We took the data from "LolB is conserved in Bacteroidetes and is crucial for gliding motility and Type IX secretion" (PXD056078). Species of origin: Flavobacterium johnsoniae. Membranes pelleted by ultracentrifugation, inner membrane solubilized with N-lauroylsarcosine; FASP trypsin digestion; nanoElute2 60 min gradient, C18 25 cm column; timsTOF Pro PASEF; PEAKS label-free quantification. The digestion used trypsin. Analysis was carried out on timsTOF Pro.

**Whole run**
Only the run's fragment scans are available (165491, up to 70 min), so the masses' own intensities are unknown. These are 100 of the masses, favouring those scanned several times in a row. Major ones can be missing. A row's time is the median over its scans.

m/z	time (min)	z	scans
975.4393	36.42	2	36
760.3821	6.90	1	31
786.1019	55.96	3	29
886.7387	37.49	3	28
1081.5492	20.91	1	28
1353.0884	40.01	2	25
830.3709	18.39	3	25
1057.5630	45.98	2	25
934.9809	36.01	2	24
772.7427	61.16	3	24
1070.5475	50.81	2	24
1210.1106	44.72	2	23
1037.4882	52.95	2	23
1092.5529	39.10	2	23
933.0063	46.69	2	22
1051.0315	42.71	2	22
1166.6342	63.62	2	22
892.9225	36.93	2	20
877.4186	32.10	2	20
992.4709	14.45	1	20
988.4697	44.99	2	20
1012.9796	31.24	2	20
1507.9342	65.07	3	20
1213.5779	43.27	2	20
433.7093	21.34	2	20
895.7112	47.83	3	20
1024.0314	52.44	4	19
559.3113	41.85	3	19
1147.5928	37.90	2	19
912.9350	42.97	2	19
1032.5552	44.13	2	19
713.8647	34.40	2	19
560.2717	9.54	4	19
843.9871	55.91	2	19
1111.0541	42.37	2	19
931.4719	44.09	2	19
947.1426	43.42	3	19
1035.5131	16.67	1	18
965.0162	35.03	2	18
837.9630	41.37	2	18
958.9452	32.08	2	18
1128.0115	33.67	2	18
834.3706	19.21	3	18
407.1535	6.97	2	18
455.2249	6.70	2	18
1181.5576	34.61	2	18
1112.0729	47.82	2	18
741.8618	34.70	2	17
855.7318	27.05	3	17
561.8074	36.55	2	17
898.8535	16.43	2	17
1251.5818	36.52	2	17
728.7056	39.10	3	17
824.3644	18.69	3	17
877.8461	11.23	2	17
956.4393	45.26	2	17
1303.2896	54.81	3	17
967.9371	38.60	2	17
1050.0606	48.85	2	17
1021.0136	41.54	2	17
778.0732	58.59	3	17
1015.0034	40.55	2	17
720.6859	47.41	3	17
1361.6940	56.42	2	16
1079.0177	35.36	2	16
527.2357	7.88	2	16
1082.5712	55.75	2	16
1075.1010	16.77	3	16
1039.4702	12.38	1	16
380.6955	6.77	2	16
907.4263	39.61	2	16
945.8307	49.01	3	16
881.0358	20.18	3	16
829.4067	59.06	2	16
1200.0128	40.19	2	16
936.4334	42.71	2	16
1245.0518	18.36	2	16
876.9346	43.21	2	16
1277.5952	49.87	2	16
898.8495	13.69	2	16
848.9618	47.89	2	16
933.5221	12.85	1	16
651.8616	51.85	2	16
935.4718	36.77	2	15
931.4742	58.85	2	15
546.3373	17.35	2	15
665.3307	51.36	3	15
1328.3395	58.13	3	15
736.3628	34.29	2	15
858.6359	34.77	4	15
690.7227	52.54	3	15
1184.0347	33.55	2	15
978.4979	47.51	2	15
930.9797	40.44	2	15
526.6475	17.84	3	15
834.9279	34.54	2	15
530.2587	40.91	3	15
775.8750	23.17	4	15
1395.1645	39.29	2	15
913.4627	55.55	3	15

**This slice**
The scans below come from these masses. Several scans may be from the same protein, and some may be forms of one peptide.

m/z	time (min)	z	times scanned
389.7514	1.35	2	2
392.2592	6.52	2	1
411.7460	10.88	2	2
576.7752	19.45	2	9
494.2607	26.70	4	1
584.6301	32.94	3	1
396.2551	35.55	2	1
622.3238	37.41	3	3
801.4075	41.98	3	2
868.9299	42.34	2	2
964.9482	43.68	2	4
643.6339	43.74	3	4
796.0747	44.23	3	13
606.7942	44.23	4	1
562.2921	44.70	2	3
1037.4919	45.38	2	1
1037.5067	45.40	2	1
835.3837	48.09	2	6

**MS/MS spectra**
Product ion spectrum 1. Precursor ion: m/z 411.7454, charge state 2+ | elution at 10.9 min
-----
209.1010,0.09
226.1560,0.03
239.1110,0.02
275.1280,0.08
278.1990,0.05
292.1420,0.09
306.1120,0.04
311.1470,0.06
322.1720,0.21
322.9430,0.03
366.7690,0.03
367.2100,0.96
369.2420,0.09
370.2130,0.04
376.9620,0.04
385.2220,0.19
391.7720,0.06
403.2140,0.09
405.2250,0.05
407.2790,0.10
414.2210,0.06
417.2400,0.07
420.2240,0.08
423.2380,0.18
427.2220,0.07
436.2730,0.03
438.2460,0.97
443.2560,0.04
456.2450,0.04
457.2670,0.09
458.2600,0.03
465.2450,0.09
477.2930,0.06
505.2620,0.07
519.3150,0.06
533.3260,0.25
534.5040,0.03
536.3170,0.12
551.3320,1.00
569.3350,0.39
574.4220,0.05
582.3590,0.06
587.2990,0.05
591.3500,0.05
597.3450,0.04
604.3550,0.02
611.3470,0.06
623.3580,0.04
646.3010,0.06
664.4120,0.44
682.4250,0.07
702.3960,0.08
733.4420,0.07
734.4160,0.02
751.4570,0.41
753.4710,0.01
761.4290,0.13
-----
Top hit: unassigned

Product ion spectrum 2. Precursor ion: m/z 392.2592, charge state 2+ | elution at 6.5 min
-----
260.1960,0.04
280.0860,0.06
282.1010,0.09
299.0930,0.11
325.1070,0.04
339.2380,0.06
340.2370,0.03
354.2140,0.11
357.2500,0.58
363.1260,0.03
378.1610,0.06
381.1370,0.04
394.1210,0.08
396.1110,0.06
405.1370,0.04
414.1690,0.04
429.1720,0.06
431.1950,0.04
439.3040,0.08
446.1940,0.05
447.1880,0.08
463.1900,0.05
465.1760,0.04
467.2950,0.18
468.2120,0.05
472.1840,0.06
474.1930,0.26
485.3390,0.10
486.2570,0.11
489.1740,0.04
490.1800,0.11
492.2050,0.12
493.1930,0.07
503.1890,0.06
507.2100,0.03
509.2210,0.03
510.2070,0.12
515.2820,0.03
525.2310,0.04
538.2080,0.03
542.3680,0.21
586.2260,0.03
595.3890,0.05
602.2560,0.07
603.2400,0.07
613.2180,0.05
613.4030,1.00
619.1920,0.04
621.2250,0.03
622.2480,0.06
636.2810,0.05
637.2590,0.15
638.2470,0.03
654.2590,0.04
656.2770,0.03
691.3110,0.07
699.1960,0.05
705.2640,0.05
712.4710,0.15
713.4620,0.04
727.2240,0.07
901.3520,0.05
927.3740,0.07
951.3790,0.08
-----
Top hit: AVAGKPIK
Conf.: 99%
Source protein: Blue (Type 1) copper domain protein (Fjoh_2412, A5FH82)
Matched peaks:
* 260.1960 = y(2)
* 339.2380 = y(3)-H2O
* 354.2140 = internal AGKP
* 357.2500 = y(3)
* 485.3390 = y(4)
* 542.3680 = y(5)
* 613.4030 = y(6)
* 712.4710 = y(7)

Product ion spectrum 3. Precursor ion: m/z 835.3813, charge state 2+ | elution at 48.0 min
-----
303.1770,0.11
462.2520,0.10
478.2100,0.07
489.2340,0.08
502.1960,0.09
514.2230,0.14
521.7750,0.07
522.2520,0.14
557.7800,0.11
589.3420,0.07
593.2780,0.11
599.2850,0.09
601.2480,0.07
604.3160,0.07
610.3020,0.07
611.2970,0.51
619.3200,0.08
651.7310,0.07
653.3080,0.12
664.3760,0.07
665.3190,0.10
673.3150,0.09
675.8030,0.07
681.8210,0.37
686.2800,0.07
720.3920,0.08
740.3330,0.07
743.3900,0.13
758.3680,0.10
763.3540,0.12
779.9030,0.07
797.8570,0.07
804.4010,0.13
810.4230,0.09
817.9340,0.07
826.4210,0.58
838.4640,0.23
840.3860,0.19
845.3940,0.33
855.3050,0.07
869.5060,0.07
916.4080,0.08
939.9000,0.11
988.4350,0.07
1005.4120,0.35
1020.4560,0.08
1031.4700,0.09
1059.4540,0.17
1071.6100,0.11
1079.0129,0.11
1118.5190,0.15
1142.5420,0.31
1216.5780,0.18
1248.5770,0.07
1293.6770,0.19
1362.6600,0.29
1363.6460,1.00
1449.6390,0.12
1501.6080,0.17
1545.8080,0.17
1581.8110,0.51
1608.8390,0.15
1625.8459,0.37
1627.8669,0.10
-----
Top hit: GSYPFIC[Carbamidomethyl]SFPGHVAM
Conf.: 99%
Source protein: Blue (Type 1) copper domain protein (Fjoh_2412, A5FH82)
Matched peaks:
* 611.2970 = y(6)
* 665.3190 = b(6)
* 675.8030 = b(12)++
* 681.8210 = y(12)++
* 758.3680 = y(7)
* 763.3540 = y(13)++
* 797.8570 = y(14)-H2O++
* 845.3940 = y(8)
* 1005.4120 = y(9)
* 1031.4700 = a(9)
* 1059.4540 = b(9)
* 1118.5190 = y(10)
* 1362.6600 = y(12)
* 1449.6390 = b(13)

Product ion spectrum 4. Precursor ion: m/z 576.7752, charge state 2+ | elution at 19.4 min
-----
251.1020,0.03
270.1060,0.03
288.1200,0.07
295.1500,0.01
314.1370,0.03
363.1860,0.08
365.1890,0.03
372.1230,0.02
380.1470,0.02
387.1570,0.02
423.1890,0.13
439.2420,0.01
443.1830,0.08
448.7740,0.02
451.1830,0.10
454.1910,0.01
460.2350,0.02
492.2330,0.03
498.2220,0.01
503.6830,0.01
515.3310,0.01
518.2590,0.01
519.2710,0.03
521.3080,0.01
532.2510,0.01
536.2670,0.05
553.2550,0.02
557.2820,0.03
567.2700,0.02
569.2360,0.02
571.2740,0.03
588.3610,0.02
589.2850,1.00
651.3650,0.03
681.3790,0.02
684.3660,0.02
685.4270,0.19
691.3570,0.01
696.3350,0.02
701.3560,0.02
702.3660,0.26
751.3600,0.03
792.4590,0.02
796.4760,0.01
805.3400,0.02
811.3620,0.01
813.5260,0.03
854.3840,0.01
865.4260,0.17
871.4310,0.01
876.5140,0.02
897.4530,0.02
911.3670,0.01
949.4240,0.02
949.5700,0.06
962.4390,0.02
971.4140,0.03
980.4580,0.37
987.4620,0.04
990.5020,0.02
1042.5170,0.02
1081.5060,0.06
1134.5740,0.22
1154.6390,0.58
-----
Top hit: ATDYIPESEK
Conf.: 99%
Source protein: Blue (Type 1) copper domain protein (Fjoh_2412, A5FH82)
Matched peaks:
* 270.1060 = b(3)-H2O
* 288.1200 = b(3)
* 295.1500 = y(5)++
* 314.1370 = internal PES
* 363.1860 = y(3)
* 380.1470 = internal TDY
* 423.1890 = a(4)
* 451.1830 = b(4)
* 492.2330 = y(4)
* 532.2510 = y(9)-H2O++
* 571.2740 = y(5)-H2O
* 589.2850 = y(5)
* 684.3660 = y(6)-H2O
* 702.3660 = y(6)
* 865.4260 = y(7)
* 962.4390 = y(8)-H2O
* 980.4580 = y(8)
* 1081.5060 = y(9)

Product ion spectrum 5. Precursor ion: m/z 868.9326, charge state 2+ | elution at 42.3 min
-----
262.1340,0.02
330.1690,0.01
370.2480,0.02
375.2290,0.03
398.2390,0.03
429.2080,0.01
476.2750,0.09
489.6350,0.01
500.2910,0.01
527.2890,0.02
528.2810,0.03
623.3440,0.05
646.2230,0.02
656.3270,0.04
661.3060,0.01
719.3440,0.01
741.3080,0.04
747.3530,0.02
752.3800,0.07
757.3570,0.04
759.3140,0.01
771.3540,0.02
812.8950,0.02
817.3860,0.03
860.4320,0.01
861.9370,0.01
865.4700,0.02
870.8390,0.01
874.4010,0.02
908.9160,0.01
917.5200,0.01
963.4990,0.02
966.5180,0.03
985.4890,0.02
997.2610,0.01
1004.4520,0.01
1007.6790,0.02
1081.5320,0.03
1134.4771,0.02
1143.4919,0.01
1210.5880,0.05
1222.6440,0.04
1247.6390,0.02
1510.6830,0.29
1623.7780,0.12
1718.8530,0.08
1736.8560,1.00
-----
Top hit: LLGGGEEDTIEFTIDK
Conf.: 99%
Source protein: Blue (Type 1) copper domain protein (Fjoh_2412, A5FH82)
Matched peaks:
* 330.1690 = internal DTI
* 370.2480 = a(5)
* 375.2290 = y(3)
* 398.2390 = b(5)
* 476.2750 = y(4)
* 527.2890 = b(6)
* 623.3440 = y(5)
* 656.3270 = b(7)
* 661.3060 = y(11)-H2O++
* 752.3800 = y(6)
* 771.3540 = b(8)
* 860.4320 = parent-NH3++
* 865.4700 = y(7)
* 966.5180 = y(8)
* 985.4890 = b(10)
* 1081.5320 = y(9)
* 1210.5880 = y(10)
* 1510.6830 = y(14)
* 1623.7780 = y(15)
* 1736.8560 = parent

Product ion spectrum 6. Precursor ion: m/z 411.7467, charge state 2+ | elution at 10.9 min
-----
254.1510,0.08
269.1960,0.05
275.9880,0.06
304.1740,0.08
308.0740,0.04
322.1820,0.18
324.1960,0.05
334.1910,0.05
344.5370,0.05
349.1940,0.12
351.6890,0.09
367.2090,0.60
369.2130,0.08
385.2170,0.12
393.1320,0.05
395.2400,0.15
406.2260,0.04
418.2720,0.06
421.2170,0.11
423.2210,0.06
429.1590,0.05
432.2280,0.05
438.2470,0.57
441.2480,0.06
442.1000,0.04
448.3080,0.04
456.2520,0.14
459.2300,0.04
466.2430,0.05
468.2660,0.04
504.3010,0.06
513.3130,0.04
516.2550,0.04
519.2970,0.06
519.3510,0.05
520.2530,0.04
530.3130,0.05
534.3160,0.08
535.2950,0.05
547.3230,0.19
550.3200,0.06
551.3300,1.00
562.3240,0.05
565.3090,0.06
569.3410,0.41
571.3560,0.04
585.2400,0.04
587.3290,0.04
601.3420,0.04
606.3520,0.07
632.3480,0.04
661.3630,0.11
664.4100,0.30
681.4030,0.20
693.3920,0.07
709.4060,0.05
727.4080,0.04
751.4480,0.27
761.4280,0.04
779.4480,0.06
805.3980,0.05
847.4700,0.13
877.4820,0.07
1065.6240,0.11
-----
Top hit: unassigned

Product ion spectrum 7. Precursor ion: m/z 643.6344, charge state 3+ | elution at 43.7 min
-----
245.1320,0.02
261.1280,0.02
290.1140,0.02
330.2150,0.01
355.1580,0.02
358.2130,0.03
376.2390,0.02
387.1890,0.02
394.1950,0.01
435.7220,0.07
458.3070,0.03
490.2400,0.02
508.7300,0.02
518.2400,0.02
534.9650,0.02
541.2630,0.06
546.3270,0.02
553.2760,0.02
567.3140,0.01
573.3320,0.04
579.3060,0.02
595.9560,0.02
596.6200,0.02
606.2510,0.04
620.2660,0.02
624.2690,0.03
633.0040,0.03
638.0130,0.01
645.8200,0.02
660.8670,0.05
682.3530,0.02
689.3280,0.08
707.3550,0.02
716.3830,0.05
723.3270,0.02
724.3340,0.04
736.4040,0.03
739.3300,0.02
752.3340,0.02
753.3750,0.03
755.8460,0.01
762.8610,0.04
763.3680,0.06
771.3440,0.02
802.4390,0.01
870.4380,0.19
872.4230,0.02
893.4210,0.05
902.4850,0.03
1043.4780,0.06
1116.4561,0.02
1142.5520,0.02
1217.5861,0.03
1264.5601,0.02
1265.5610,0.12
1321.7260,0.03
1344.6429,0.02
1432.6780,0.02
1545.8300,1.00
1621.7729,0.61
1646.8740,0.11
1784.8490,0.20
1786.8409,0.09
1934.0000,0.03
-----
Against scan 3, the neutral mass is about 259.13 Da heavier. Moved by the same mass: that scan's y(6) to 870.4380 (y(8) here), y(9) to 1264.5601 (y(11) here), y(12) to 1621.7729 (y(14) here).
Top hit: GSYPFIC[Carbamidomethyl]SFPGHVAMMK
Conf.: 99%
Source protein: Blue (Type 1) copper domain protein (Fjoh_2412, A5FH82)
Matched peaks:
* 261.1280 = y(2)-NH3
* 290.1140 = b(3)-H2O
* 358.2130 = internal PFI
* 387.1890 = y(7)++
* 435.7220 = y(8)++
* 541.2630 = y(14)+++
* 579.3060 = y(5)
* 624.2690 = y(11)-NH3++
* 689.3280 = y(12)++
* 762.8610 = y(13)++
* 763.3680 = y(13)++ 13C
* 870.4380 = y(8)
* 1264.5601 = y(11)
* 1621.7729 = y(14)
* 1784.8490 = y(15)

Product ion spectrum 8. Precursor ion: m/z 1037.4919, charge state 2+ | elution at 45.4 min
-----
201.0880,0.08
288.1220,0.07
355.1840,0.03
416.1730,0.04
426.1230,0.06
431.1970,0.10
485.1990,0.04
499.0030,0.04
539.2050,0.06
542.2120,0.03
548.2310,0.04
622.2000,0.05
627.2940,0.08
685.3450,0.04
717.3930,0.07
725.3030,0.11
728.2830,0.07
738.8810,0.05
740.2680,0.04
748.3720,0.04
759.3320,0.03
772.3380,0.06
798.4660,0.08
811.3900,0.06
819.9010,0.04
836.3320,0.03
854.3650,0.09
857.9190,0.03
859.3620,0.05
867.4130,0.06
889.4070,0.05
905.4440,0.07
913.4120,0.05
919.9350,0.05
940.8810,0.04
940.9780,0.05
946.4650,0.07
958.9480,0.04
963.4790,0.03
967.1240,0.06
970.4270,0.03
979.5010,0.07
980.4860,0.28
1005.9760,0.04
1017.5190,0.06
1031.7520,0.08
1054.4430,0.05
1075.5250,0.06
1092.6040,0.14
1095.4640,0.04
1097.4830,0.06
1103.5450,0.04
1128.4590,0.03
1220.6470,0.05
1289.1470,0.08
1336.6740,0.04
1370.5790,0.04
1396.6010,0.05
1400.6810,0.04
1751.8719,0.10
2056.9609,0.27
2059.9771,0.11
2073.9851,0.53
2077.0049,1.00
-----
Top hit: EAMGHNLIILQEGTDQSAF
Conf.: 60%
Also possible: none of these (40%)
Source protein: Blue (Type 1) copper domain protein (Fjoh_2412, A5FH82), if the peptide is right
Matched peaks:
* 201.0880 = b(2)
* 725.3030 = y(7)
* 836.3320 = y(8)-H2O
* 854.3650 = y(8)
* 867.4130 = b(16)-NH3++
* 946.4650 = b(18)-NH3++
* 979.5010 = b(9)
* 1092.6040 = b(10)
* 1220.6470 = b(11)
* 2073.9851 = parent

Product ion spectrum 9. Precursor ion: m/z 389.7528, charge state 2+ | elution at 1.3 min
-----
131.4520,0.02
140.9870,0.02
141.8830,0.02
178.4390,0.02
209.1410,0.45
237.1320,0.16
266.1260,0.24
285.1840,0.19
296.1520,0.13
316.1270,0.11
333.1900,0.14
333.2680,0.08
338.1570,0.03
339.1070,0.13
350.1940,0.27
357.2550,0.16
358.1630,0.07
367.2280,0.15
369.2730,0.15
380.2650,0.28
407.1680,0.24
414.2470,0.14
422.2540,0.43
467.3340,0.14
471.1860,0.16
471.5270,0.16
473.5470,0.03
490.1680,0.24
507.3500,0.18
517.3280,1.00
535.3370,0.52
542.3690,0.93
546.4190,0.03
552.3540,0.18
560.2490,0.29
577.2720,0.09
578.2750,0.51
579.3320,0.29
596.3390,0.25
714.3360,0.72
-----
Top hit: HVGKIPK
Conf.: 65%
Also possible: none of these (35%)
Source protein: Blue (Type 1) copper domain protein (Fjoh_2412, A5FH82), if the peptide is right
Matched peaks:
* 209.1410 = a(2)
* 237.1320 = b(2)
* 357.2550 = y(3)
* 422.2540 = b(4)
* 467.3340 = y(4)-H2O
* 517.3280 = b(5)-H2O
* 535.3370 = b(5)
* 542.3690 = y(5)

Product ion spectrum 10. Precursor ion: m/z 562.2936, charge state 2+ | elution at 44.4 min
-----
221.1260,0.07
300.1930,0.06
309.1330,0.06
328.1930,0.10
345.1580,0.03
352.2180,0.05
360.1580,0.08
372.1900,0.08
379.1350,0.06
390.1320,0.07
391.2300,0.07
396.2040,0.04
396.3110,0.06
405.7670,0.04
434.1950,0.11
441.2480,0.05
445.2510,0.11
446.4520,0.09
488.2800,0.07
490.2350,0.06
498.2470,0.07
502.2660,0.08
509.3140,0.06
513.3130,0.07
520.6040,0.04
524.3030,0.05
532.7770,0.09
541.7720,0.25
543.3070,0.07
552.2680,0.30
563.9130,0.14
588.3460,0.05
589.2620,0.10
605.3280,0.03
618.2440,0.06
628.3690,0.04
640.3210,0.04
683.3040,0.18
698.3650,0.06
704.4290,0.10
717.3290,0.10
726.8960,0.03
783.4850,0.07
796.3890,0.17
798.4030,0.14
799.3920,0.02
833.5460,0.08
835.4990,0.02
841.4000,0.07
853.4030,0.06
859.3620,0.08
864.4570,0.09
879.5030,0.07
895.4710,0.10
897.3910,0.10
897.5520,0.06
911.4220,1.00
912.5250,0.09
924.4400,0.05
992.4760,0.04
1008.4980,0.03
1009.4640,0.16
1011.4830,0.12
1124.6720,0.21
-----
Top hit: LVDIMEEFK
Conf.: 95%
Source protein: Uncharacterized protein (SAMN05444388_105102, A0A1M5NRH2)
Matched peaks:
* 300.1930 = a(3)
* 328.1930 = b(3)
* 360.1580 = internal DIM
* 390.1320 = internal MEE
* 552.2680 = y(4)
* 683.3040 = y(5)
* 796.3890 = y(6)
* 911.4220 = y(7)
* 992.4760 = y(8)-H2O

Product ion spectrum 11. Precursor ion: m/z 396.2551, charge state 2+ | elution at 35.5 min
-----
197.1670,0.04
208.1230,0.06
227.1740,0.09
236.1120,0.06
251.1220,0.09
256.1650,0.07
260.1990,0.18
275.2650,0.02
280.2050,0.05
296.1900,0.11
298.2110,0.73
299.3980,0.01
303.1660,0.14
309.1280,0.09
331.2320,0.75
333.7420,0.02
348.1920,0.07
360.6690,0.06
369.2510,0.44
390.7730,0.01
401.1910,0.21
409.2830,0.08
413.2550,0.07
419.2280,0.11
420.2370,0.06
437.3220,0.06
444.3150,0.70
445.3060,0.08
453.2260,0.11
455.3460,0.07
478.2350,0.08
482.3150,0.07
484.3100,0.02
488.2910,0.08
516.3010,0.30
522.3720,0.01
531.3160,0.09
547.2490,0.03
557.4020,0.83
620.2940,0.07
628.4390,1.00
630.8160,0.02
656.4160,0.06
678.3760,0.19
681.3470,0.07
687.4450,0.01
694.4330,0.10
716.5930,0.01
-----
Top hit: YALIALK
Conf.: 70%
Also possible: SFLIALK (10%); none of these (20%)
Different peptides fit this precursor.
Source protein: Arsenical-resistance protein (Fjoh_4422, A5FBI9), if the peptide is right
Matched peaks, taking the likeliest candidate:
* 227.1740 = internal LI
* 260.1990 = y(2)
* 298.2110 = internal ALI
* 331.2320 = y(3)
* 348.1920 = b(3)
* 369.2510 = internal ALIA
* 444.3150 = y(4)
* 557.4020 = y(5)
* 628.4390 = y(6)

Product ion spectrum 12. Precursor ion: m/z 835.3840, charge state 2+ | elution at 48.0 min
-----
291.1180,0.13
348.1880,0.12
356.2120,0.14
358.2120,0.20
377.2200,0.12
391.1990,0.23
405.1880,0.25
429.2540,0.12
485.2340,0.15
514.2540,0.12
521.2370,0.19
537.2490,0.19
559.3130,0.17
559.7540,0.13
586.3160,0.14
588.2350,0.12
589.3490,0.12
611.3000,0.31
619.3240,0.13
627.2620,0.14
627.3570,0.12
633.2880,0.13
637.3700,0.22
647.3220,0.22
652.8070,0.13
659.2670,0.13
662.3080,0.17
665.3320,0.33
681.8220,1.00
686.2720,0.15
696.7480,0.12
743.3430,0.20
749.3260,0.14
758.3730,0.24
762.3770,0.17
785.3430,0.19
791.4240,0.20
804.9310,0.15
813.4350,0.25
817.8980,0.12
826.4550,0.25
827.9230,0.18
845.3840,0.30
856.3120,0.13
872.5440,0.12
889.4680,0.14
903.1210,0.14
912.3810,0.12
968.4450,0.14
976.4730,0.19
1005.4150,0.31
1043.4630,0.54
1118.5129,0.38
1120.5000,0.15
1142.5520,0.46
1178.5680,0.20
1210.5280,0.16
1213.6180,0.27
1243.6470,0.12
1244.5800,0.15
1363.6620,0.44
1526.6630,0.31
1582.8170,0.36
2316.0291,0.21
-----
The same precursor as scan 3 and at about the same time. The peaks in common include scan 3's b(6), y(6), y(7), y(8), y(9), y(10) and y(12)++.
Top hit: GSYPFIC[Carbamidomethyl]SFPGHVAM
Conf.: 99%
Source protein: Blue (Type 1) copper domain protein (Fjoh_2412, A5FH82)
Matched peaks:
* 358.2120 = internal PFI
* 514.2540 = y(5)
* 559.7540 = y(10)++
* 611.3000 = y(6)
* 633.2880 = y(11)++
* 647.3220 = b(6)-H2O
* 665.3320 = b(6)
* 681.8220 = y(12)++
* 758.3730 = y(7)
* 845.3840 = y(8)
* 912.3810 = b(8)
* 1005.4150 = y(9)
* 1118.5129 = y(10)

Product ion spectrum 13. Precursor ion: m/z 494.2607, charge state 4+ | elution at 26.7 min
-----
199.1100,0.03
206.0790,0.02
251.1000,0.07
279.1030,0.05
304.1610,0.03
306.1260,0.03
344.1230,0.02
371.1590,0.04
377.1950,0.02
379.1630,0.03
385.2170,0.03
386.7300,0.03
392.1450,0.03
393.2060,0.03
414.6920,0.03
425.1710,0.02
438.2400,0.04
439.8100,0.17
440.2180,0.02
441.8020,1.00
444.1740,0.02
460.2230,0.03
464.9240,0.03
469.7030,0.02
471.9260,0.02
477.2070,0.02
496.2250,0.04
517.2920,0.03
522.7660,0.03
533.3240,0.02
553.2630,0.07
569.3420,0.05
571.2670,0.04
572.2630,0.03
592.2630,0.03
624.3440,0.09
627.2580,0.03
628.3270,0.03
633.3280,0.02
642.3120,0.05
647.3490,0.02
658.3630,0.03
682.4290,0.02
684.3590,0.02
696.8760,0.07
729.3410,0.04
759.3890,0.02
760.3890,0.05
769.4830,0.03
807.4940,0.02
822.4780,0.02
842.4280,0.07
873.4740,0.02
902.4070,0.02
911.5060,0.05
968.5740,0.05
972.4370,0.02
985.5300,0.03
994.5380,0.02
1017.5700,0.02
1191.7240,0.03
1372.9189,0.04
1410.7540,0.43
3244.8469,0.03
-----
Top hit: ATDYIPESEKASIIAHTK
Conf.: 90%
Source protein: Blue (Type 1) copper domain protein (Fjoh_2412, A5FH82)
Matched peaks:
* 385.2170 = y(3)
* 438.2400 = y(4)-H2O
* 569.3420 = y(5)
* 682.4290 = y(6)
* 696.8760 = y(13)-H2O++
* 822.4780 = y(8)-H2O
* 968.5740 = y(9)
* 1410.7540 = y(13)

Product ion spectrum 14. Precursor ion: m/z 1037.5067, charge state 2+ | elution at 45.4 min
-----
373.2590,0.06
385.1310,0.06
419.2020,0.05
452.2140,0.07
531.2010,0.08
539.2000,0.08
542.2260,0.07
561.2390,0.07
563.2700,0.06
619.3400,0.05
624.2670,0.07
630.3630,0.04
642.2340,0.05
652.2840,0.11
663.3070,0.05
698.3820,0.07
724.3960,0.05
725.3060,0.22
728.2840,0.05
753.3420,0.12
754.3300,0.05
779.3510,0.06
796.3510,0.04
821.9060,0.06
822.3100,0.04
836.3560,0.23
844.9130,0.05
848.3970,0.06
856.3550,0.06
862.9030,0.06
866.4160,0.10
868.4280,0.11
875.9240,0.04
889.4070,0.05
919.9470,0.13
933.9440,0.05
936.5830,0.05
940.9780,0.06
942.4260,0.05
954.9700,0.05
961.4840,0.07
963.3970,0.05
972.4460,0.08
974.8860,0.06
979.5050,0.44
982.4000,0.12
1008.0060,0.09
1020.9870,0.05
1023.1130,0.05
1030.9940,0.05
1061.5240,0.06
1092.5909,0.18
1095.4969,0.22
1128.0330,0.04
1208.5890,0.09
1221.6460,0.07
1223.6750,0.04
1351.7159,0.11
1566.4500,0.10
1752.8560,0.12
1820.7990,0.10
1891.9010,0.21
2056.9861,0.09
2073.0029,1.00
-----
Top hit: EAMGHNLIILQEGTDQSAF
Conf.: 90%
Source protein: Blue (Type 1) copper domain protein (Fjoh_2412, A5FH82)
Matched peaks:
* 452.2140 = y(4)
* 725.3060 = y(7)
* 753.3420 = b(7)
* 836.3560 = y(8)-H2O
* 848.3970 = b(8)-H2O
* 866.4160 = b(8)
* 875.9240 = b(16)++
* 954.9700 = b(18)++
* 961.4840 = b(9)-H2O
* 979.5050 = b(9)
* 982.4000 = y(9)
* 1092.5909 = b(10)
* 1095.4969 = y(10)
* 1208.5890 = y(11)
* 1891.9010 = b(18)-NH3

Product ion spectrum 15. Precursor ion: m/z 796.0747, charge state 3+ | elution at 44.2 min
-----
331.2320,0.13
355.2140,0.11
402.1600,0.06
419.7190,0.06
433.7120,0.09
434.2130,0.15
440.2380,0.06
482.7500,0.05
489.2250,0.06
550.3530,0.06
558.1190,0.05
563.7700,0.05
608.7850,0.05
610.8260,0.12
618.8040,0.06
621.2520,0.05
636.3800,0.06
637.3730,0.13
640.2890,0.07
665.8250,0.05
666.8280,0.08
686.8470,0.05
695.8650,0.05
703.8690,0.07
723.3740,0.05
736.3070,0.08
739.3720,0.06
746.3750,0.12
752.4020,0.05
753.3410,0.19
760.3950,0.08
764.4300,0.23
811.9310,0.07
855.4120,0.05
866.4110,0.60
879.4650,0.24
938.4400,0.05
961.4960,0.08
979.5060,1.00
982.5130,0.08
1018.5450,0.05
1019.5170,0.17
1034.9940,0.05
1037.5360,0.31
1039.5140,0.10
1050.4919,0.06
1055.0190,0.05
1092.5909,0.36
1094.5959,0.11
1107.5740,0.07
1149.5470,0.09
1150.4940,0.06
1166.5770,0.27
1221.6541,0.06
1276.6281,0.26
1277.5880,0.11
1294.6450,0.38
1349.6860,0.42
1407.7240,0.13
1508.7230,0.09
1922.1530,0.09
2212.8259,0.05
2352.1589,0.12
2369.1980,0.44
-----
Relative to scan 14, the neutral mass is about 312.20 Da heavier. Shared peaks include scan 14's b(7), b(8), b(9) and b(10). Moved by the same mass: that scan's y(4) to 764.4300 (y(7) here), y(10) to 1407.7240 (y(13) here).
Top hit: EAMGHNLIILQEGTDQSAFALK
Conf.: 98%
Source protein: Blue (Type 1) copper domain protein (Fjoh_2412, A5FH82)
Matched peaks:
* 331.2320 = y(3)
* 433.7120 = b(8)++
* 440.2380 = y(8)++
* 610.8260 = b(11)++
* 636.3800 = y(6)
* 666.8280 = b(12)-NH3++
* 703.8690 = b(13)++
* 736.3070 = b(7)-NH3
* 752.4020 = y(14)-NH3++
* 753.3410 = b(7)
* 764.4300 = y(7)
* 866.4110 = b(8)
* 879.4650 = y(8)
* 961.4960 = b(9)-H2O
* 979.5060 = b(9)
* 1019.5170 = y(10)-H2O
* 1037.5360 = y(10)
* 1055.0190 = b(20)-H2O++
* 1092.5909 = b(10)
* 1149.5470 = y(11)-NH3
* 1166.5770 = y(11)
* 1276.6281 = y(12)-H2O
* 1277.5880 = y(12)-NH3
* 1294.6450 = y(12)
* 1349.6860 = b(12)
* 1407.7240 = y(13)

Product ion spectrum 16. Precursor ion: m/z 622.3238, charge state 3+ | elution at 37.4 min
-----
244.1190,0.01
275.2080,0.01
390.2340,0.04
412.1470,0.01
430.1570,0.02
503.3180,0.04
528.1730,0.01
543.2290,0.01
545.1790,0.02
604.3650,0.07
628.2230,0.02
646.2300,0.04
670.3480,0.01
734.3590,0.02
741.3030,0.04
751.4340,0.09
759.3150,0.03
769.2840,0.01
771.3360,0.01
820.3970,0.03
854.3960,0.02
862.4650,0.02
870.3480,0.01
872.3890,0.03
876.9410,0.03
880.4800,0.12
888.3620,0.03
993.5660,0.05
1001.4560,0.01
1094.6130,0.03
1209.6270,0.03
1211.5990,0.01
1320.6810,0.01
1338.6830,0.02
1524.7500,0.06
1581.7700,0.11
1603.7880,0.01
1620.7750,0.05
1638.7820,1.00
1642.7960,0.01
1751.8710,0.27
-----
Against scan 5, this peptide measures about 128.10 Da heavier. Shifted by that mass: that scan's y(3) to 503.3180 (y(4) here), y(4) to 604.3650 (y(5) here), y(5) to 751.4340 (y(6) here), y(6) to 880.4800 (y(7) here), y(7) to 993.5660 (y(8) here).
Top hit: LLGGGEEDTIEFTIDKK
Conf.: 99%
Source protein: Blue (Type 1) copper domain protein (Fjoh_2412, A5FH82)
Matched peaks:
* 275.2080 = y(2)
* 390.2340 = y(3)
* 503.3180 = y(4)
* 604.3650 = y(5)
* 734.3590 = y(12)++
* 751.4340 = y(6)
* 854.3960 = b(9)-H2O
* 862.4650 = y(7)-H2O
* 872.3890 = b(9)
* 880.4800 = y(7)
* 993.5660 = y(8)
* 1094.6130 = y(9)
* 1209.6270 = y(10)
* 1320.6810 = y(11)-H2O
* 1338.6830 = y(11)
* 1524.7500 = y(13)
* 1581.7700 = y(14)
* 1620.7750 = y(15)-H2O
* 1638.7820 = y(15)
* 1751.8710 = y(16)

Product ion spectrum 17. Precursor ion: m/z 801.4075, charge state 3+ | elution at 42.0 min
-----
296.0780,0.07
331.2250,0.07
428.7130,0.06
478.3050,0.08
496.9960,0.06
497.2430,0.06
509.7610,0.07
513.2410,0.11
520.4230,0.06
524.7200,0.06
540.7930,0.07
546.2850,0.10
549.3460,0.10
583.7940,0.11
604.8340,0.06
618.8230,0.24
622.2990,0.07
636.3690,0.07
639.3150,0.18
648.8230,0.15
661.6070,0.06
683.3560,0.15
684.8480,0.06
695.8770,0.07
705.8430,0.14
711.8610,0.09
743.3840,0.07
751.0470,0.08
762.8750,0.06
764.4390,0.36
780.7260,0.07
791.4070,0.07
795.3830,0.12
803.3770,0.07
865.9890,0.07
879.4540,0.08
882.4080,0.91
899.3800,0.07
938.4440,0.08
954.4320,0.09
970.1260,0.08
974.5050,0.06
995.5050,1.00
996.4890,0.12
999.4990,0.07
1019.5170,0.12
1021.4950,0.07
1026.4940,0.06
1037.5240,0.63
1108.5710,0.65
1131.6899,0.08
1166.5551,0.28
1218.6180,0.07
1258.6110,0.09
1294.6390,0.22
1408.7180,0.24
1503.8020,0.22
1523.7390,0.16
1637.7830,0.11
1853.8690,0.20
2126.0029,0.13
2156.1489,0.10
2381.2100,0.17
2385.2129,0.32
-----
Against scan 15, this peptide measures about 16.00 Da heavier. Shared peaks include scan 15's y(6), y(7), y(8), y(10), y(11) and y(12). Moved by the same mass, divided by the ion's charge: scan 15's b(8) to 882.4080, b(9) to 995.5050, b(10) to 1108.5710, b(11)++ to 618.8230, b(13)++ to 711.8610.
Top hit: EAM[Oxidation]GHNLIILQEGTDQSAFALK
Conf.: 98%
Source protein: Blue (Type 1) copper domain protein (Fjoh_2412, A5FH82)
Matched peaks:
* 478.3050 = y(4)
* 546.2850 = b(10)-NH3++
* 549.3460 = y(5)
* 583.7940 = y(11)++
* 618.8230 = b(11)++
* 636.3690 = y(6)
* 639.3150 = y(12)-NH3++
* 683.3560 = b(12)++
* 711.8610 = b(13)++
* 764.4390 = y(7)
* 879.4540 = y(8)
* 882.4080 = b(8)
* 954.4320 = b(18)-NH3++
* 995.5050 = b(9)
* 1019.5170 = y(10)-H2O
* 1037.5240 = y(10)
* 1108.5710 = b(10)
* 1166.5551 = y(11)
* 1218.6180 = b(11)-H2O
* 1294.6390 = y(12)
* 1523.7390 = b(14)
* 1853.8690 = b(17)
* 2126.0029 = b(20)-NH3

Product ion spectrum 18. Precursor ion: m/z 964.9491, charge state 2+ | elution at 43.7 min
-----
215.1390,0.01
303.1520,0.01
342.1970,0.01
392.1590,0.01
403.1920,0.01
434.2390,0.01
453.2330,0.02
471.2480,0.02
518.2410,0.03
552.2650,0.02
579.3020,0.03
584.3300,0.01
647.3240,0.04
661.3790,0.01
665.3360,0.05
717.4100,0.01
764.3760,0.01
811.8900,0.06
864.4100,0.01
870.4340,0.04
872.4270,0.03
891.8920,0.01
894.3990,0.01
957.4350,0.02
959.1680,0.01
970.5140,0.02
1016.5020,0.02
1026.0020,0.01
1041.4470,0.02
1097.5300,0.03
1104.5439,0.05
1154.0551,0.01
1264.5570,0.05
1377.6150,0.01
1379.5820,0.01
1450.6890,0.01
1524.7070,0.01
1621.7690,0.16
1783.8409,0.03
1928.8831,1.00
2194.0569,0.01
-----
The same neutral mass as scan 7, at another charge and at about the same time. Recurring here: scan 7's y(5), y(8), y(11) and y(14).
Top hit: GSYPFIC[Carbamidomethyl]SFPGHVAMMK
Conf.: 90%
Source protein: Blue (Type 1) copper domain protein (Fjoh_2412, A5FH82)
Matched peaks:
* 518.2410 = internal PFIC[Carbamidomethyl]
* 579.3020 = y(5)
* 647.3240 = b(6)-H2O
* 665.3360 = b(6)
* 870.4340 = y(8)
* 891.8920 = b(16)++
* 894.3990 = b(8)-H2O
* 1041.4470 = b(9)-H2O
* 1104.5439 = y(10)
* 1264.5570 = y(11)
* 1524.7070 = y(13)
* 1621.7690 = y(14)
* 1928.8831 = parent

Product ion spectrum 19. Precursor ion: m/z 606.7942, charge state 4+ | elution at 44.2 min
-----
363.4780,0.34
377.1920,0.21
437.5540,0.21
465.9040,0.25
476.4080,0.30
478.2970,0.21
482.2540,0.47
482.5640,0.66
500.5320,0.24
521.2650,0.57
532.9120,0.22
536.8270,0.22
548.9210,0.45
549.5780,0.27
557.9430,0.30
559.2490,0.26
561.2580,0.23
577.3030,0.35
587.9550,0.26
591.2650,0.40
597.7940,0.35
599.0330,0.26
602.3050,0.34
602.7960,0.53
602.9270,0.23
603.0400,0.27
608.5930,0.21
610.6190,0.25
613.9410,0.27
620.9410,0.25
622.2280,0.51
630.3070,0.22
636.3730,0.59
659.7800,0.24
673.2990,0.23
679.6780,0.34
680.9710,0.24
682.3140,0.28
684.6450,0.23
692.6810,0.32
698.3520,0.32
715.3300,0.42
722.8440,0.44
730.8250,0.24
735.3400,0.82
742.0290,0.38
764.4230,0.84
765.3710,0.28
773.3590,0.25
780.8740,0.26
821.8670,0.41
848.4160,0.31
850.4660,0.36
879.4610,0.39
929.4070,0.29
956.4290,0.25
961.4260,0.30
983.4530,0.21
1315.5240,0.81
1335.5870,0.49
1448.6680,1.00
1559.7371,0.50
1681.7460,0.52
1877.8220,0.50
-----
Top hit: EAMGHNLIILQEGTDQSAFALK with a calcium ion in place of two protons (+37.947 Da) (unlocalised)
Conf.: 40%
Also possible: none of these (60%)
Source protein: Blue (Type 1) copper domain protein (Fjoh_2412, A5FH82), if the peptide is right
Matched peaks:
* 478.2970 = y(4)
* 602.3050 = b(11)-NH3++
* 636.3730 = y(6)
* 698.3520 = y(19)+++
* 722.8440 = b(13)++
* 742.0290 = y(20)+++
* 764.4230 = y(7)
* 773.3590 = b(14)++
* 821.8670 = b(15)-H2O++
* 848.4160 = b(8)-H2O
* 879.4610 = y(8)
* 929.4070 = b(17)-H2O++

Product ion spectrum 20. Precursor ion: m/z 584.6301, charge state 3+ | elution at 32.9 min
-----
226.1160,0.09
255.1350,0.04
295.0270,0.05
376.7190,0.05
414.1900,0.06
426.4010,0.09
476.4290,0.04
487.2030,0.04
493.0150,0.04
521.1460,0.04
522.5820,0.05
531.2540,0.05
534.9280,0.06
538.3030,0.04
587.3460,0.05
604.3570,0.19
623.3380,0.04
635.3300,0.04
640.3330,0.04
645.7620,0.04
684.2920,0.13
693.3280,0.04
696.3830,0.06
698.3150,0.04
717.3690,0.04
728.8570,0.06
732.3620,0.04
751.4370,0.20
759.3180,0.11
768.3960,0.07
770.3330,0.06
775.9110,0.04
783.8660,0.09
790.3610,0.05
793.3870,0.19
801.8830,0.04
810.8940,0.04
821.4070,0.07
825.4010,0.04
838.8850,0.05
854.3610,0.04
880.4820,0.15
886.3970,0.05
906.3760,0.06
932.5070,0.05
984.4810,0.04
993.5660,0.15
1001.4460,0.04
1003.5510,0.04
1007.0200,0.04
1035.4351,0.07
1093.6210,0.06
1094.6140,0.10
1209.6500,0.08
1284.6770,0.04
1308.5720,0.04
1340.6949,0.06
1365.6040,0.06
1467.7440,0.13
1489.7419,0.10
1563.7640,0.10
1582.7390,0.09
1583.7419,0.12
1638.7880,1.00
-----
Relative to scan 16, this peptide measures about 113.08 Da lighter. Shared peaks include scan 16's y(6), y(7), y(8), y(9), y(10) and y(15). Moved by the same mass: that scan's b(9) to 759.3180 (b(8) here).
Top hit: LGGGEEDTIEFTIDKK
Conf.: 99%
Source protein: Blue (Type 1) copper domain protein (Fjoh_2412, A5FH82)
Matched peaks:
* 587.3460 = y(5)-NH3
* 751.4370 = y(6)
* 759.3180 = b(8)
* 810.8940 = y(15)-H2O++
* 880.4820 = y(7)
* 993.5660 = y(8)
* 1001.4460 = b(10)
* 1094.6140 = y(9)
* 1209.6500 = y(10)
* 1563.7640 = y(14)-H2O
* 1638.7880 = y(15)

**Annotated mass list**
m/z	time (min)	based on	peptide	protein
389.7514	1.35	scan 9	HVGKIPK (uncertain)	Blue (Type 1) copper domain protein (A5FH82), if the peptide is right
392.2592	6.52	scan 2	AVAGKPIK	Blue (Type 1) copper domain protein (A5FH82)
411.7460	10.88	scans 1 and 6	unlabelled	-
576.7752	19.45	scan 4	ATDYIPESEK	Blue (Type 1) copper domain protein (A5FH82)
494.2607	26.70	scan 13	ATDYIPESEKASIIAHTK	Blue (Type 1) copper domain protein (A5FH82)
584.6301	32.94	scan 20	LGGGEEDTIEFTIDKK	Blue (Type 1) copper domain protein (A5FH82)
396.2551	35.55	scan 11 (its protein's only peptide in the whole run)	YALIALK (uncertain)	Arsenical-resistance protein (A5FBI9), if the peptide is right (rests on one peptide)
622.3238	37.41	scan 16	LLGGGEEDTIEFTIDKK	Blue (Type 1) copper domain protein (A5FH82)
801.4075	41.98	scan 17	EAM[Oxidation]GHNLIILQEGTDQSAFALK	Blue (Type 1) copper domain protein (A5FH82)
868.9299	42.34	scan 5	LLGGGEEDTIEFTIDK	Blue (Type 1) copper domain protein (A5FH82)
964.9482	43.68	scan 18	GSYPFIC[Carbamidomethyl]SFPGHVAMMK	Blue (Type 1) copper domain protein (A5FH82)
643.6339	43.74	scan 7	GSYPFIC[Carbamidomethyl]SFPGHVAMMK	Blue (Type 1) copper domain protein (A5FH82)
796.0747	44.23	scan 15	EAMGHNLIILQEGTDQSAFALK	Blue (Type 1) copper domain protein (A5FH82)
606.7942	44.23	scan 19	EAMGHNLIILQEGTDQSAFALK plus a calcium ion in place of two protons (+37.947 Da), site not determined (only a guess)	Blue (Type 1) copper domain protein (A5FH82), if the peptide is right
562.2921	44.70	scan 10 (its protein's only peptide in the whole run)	LVDIMEEFK	Uncharacterized protein (A0A1M5NRH2) (rests on one peptide)
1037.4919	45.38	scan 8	EAMGHNLIILQEGTDQSAF (uncertain)	Blue (Type 1) copper domain protein (A5FH82), if the peptide is right
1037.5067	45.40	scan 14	EAMGHNLIILQEGTDQSAF	Blue (Type 1) copper domain protein (A5FH82)
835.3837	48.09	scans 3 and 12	GSYPFIC[Carbamidomethyl]SFPGHVAM	Blue (Type 1) copper domain protein (A5FH82)

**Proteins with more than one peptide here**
- Scans 2, 3, 4, 5, 7, 12, 13, 14, 15, 16, 17, 18 and 20: 10 peptides of Blue (Type 1) copper domain protein (Fjoh_2412, A5FH82). These scans cover residues 70-77, 89-110 and 116-167 of its 173 residues. Scans 8, 9 and 19 may belong here too.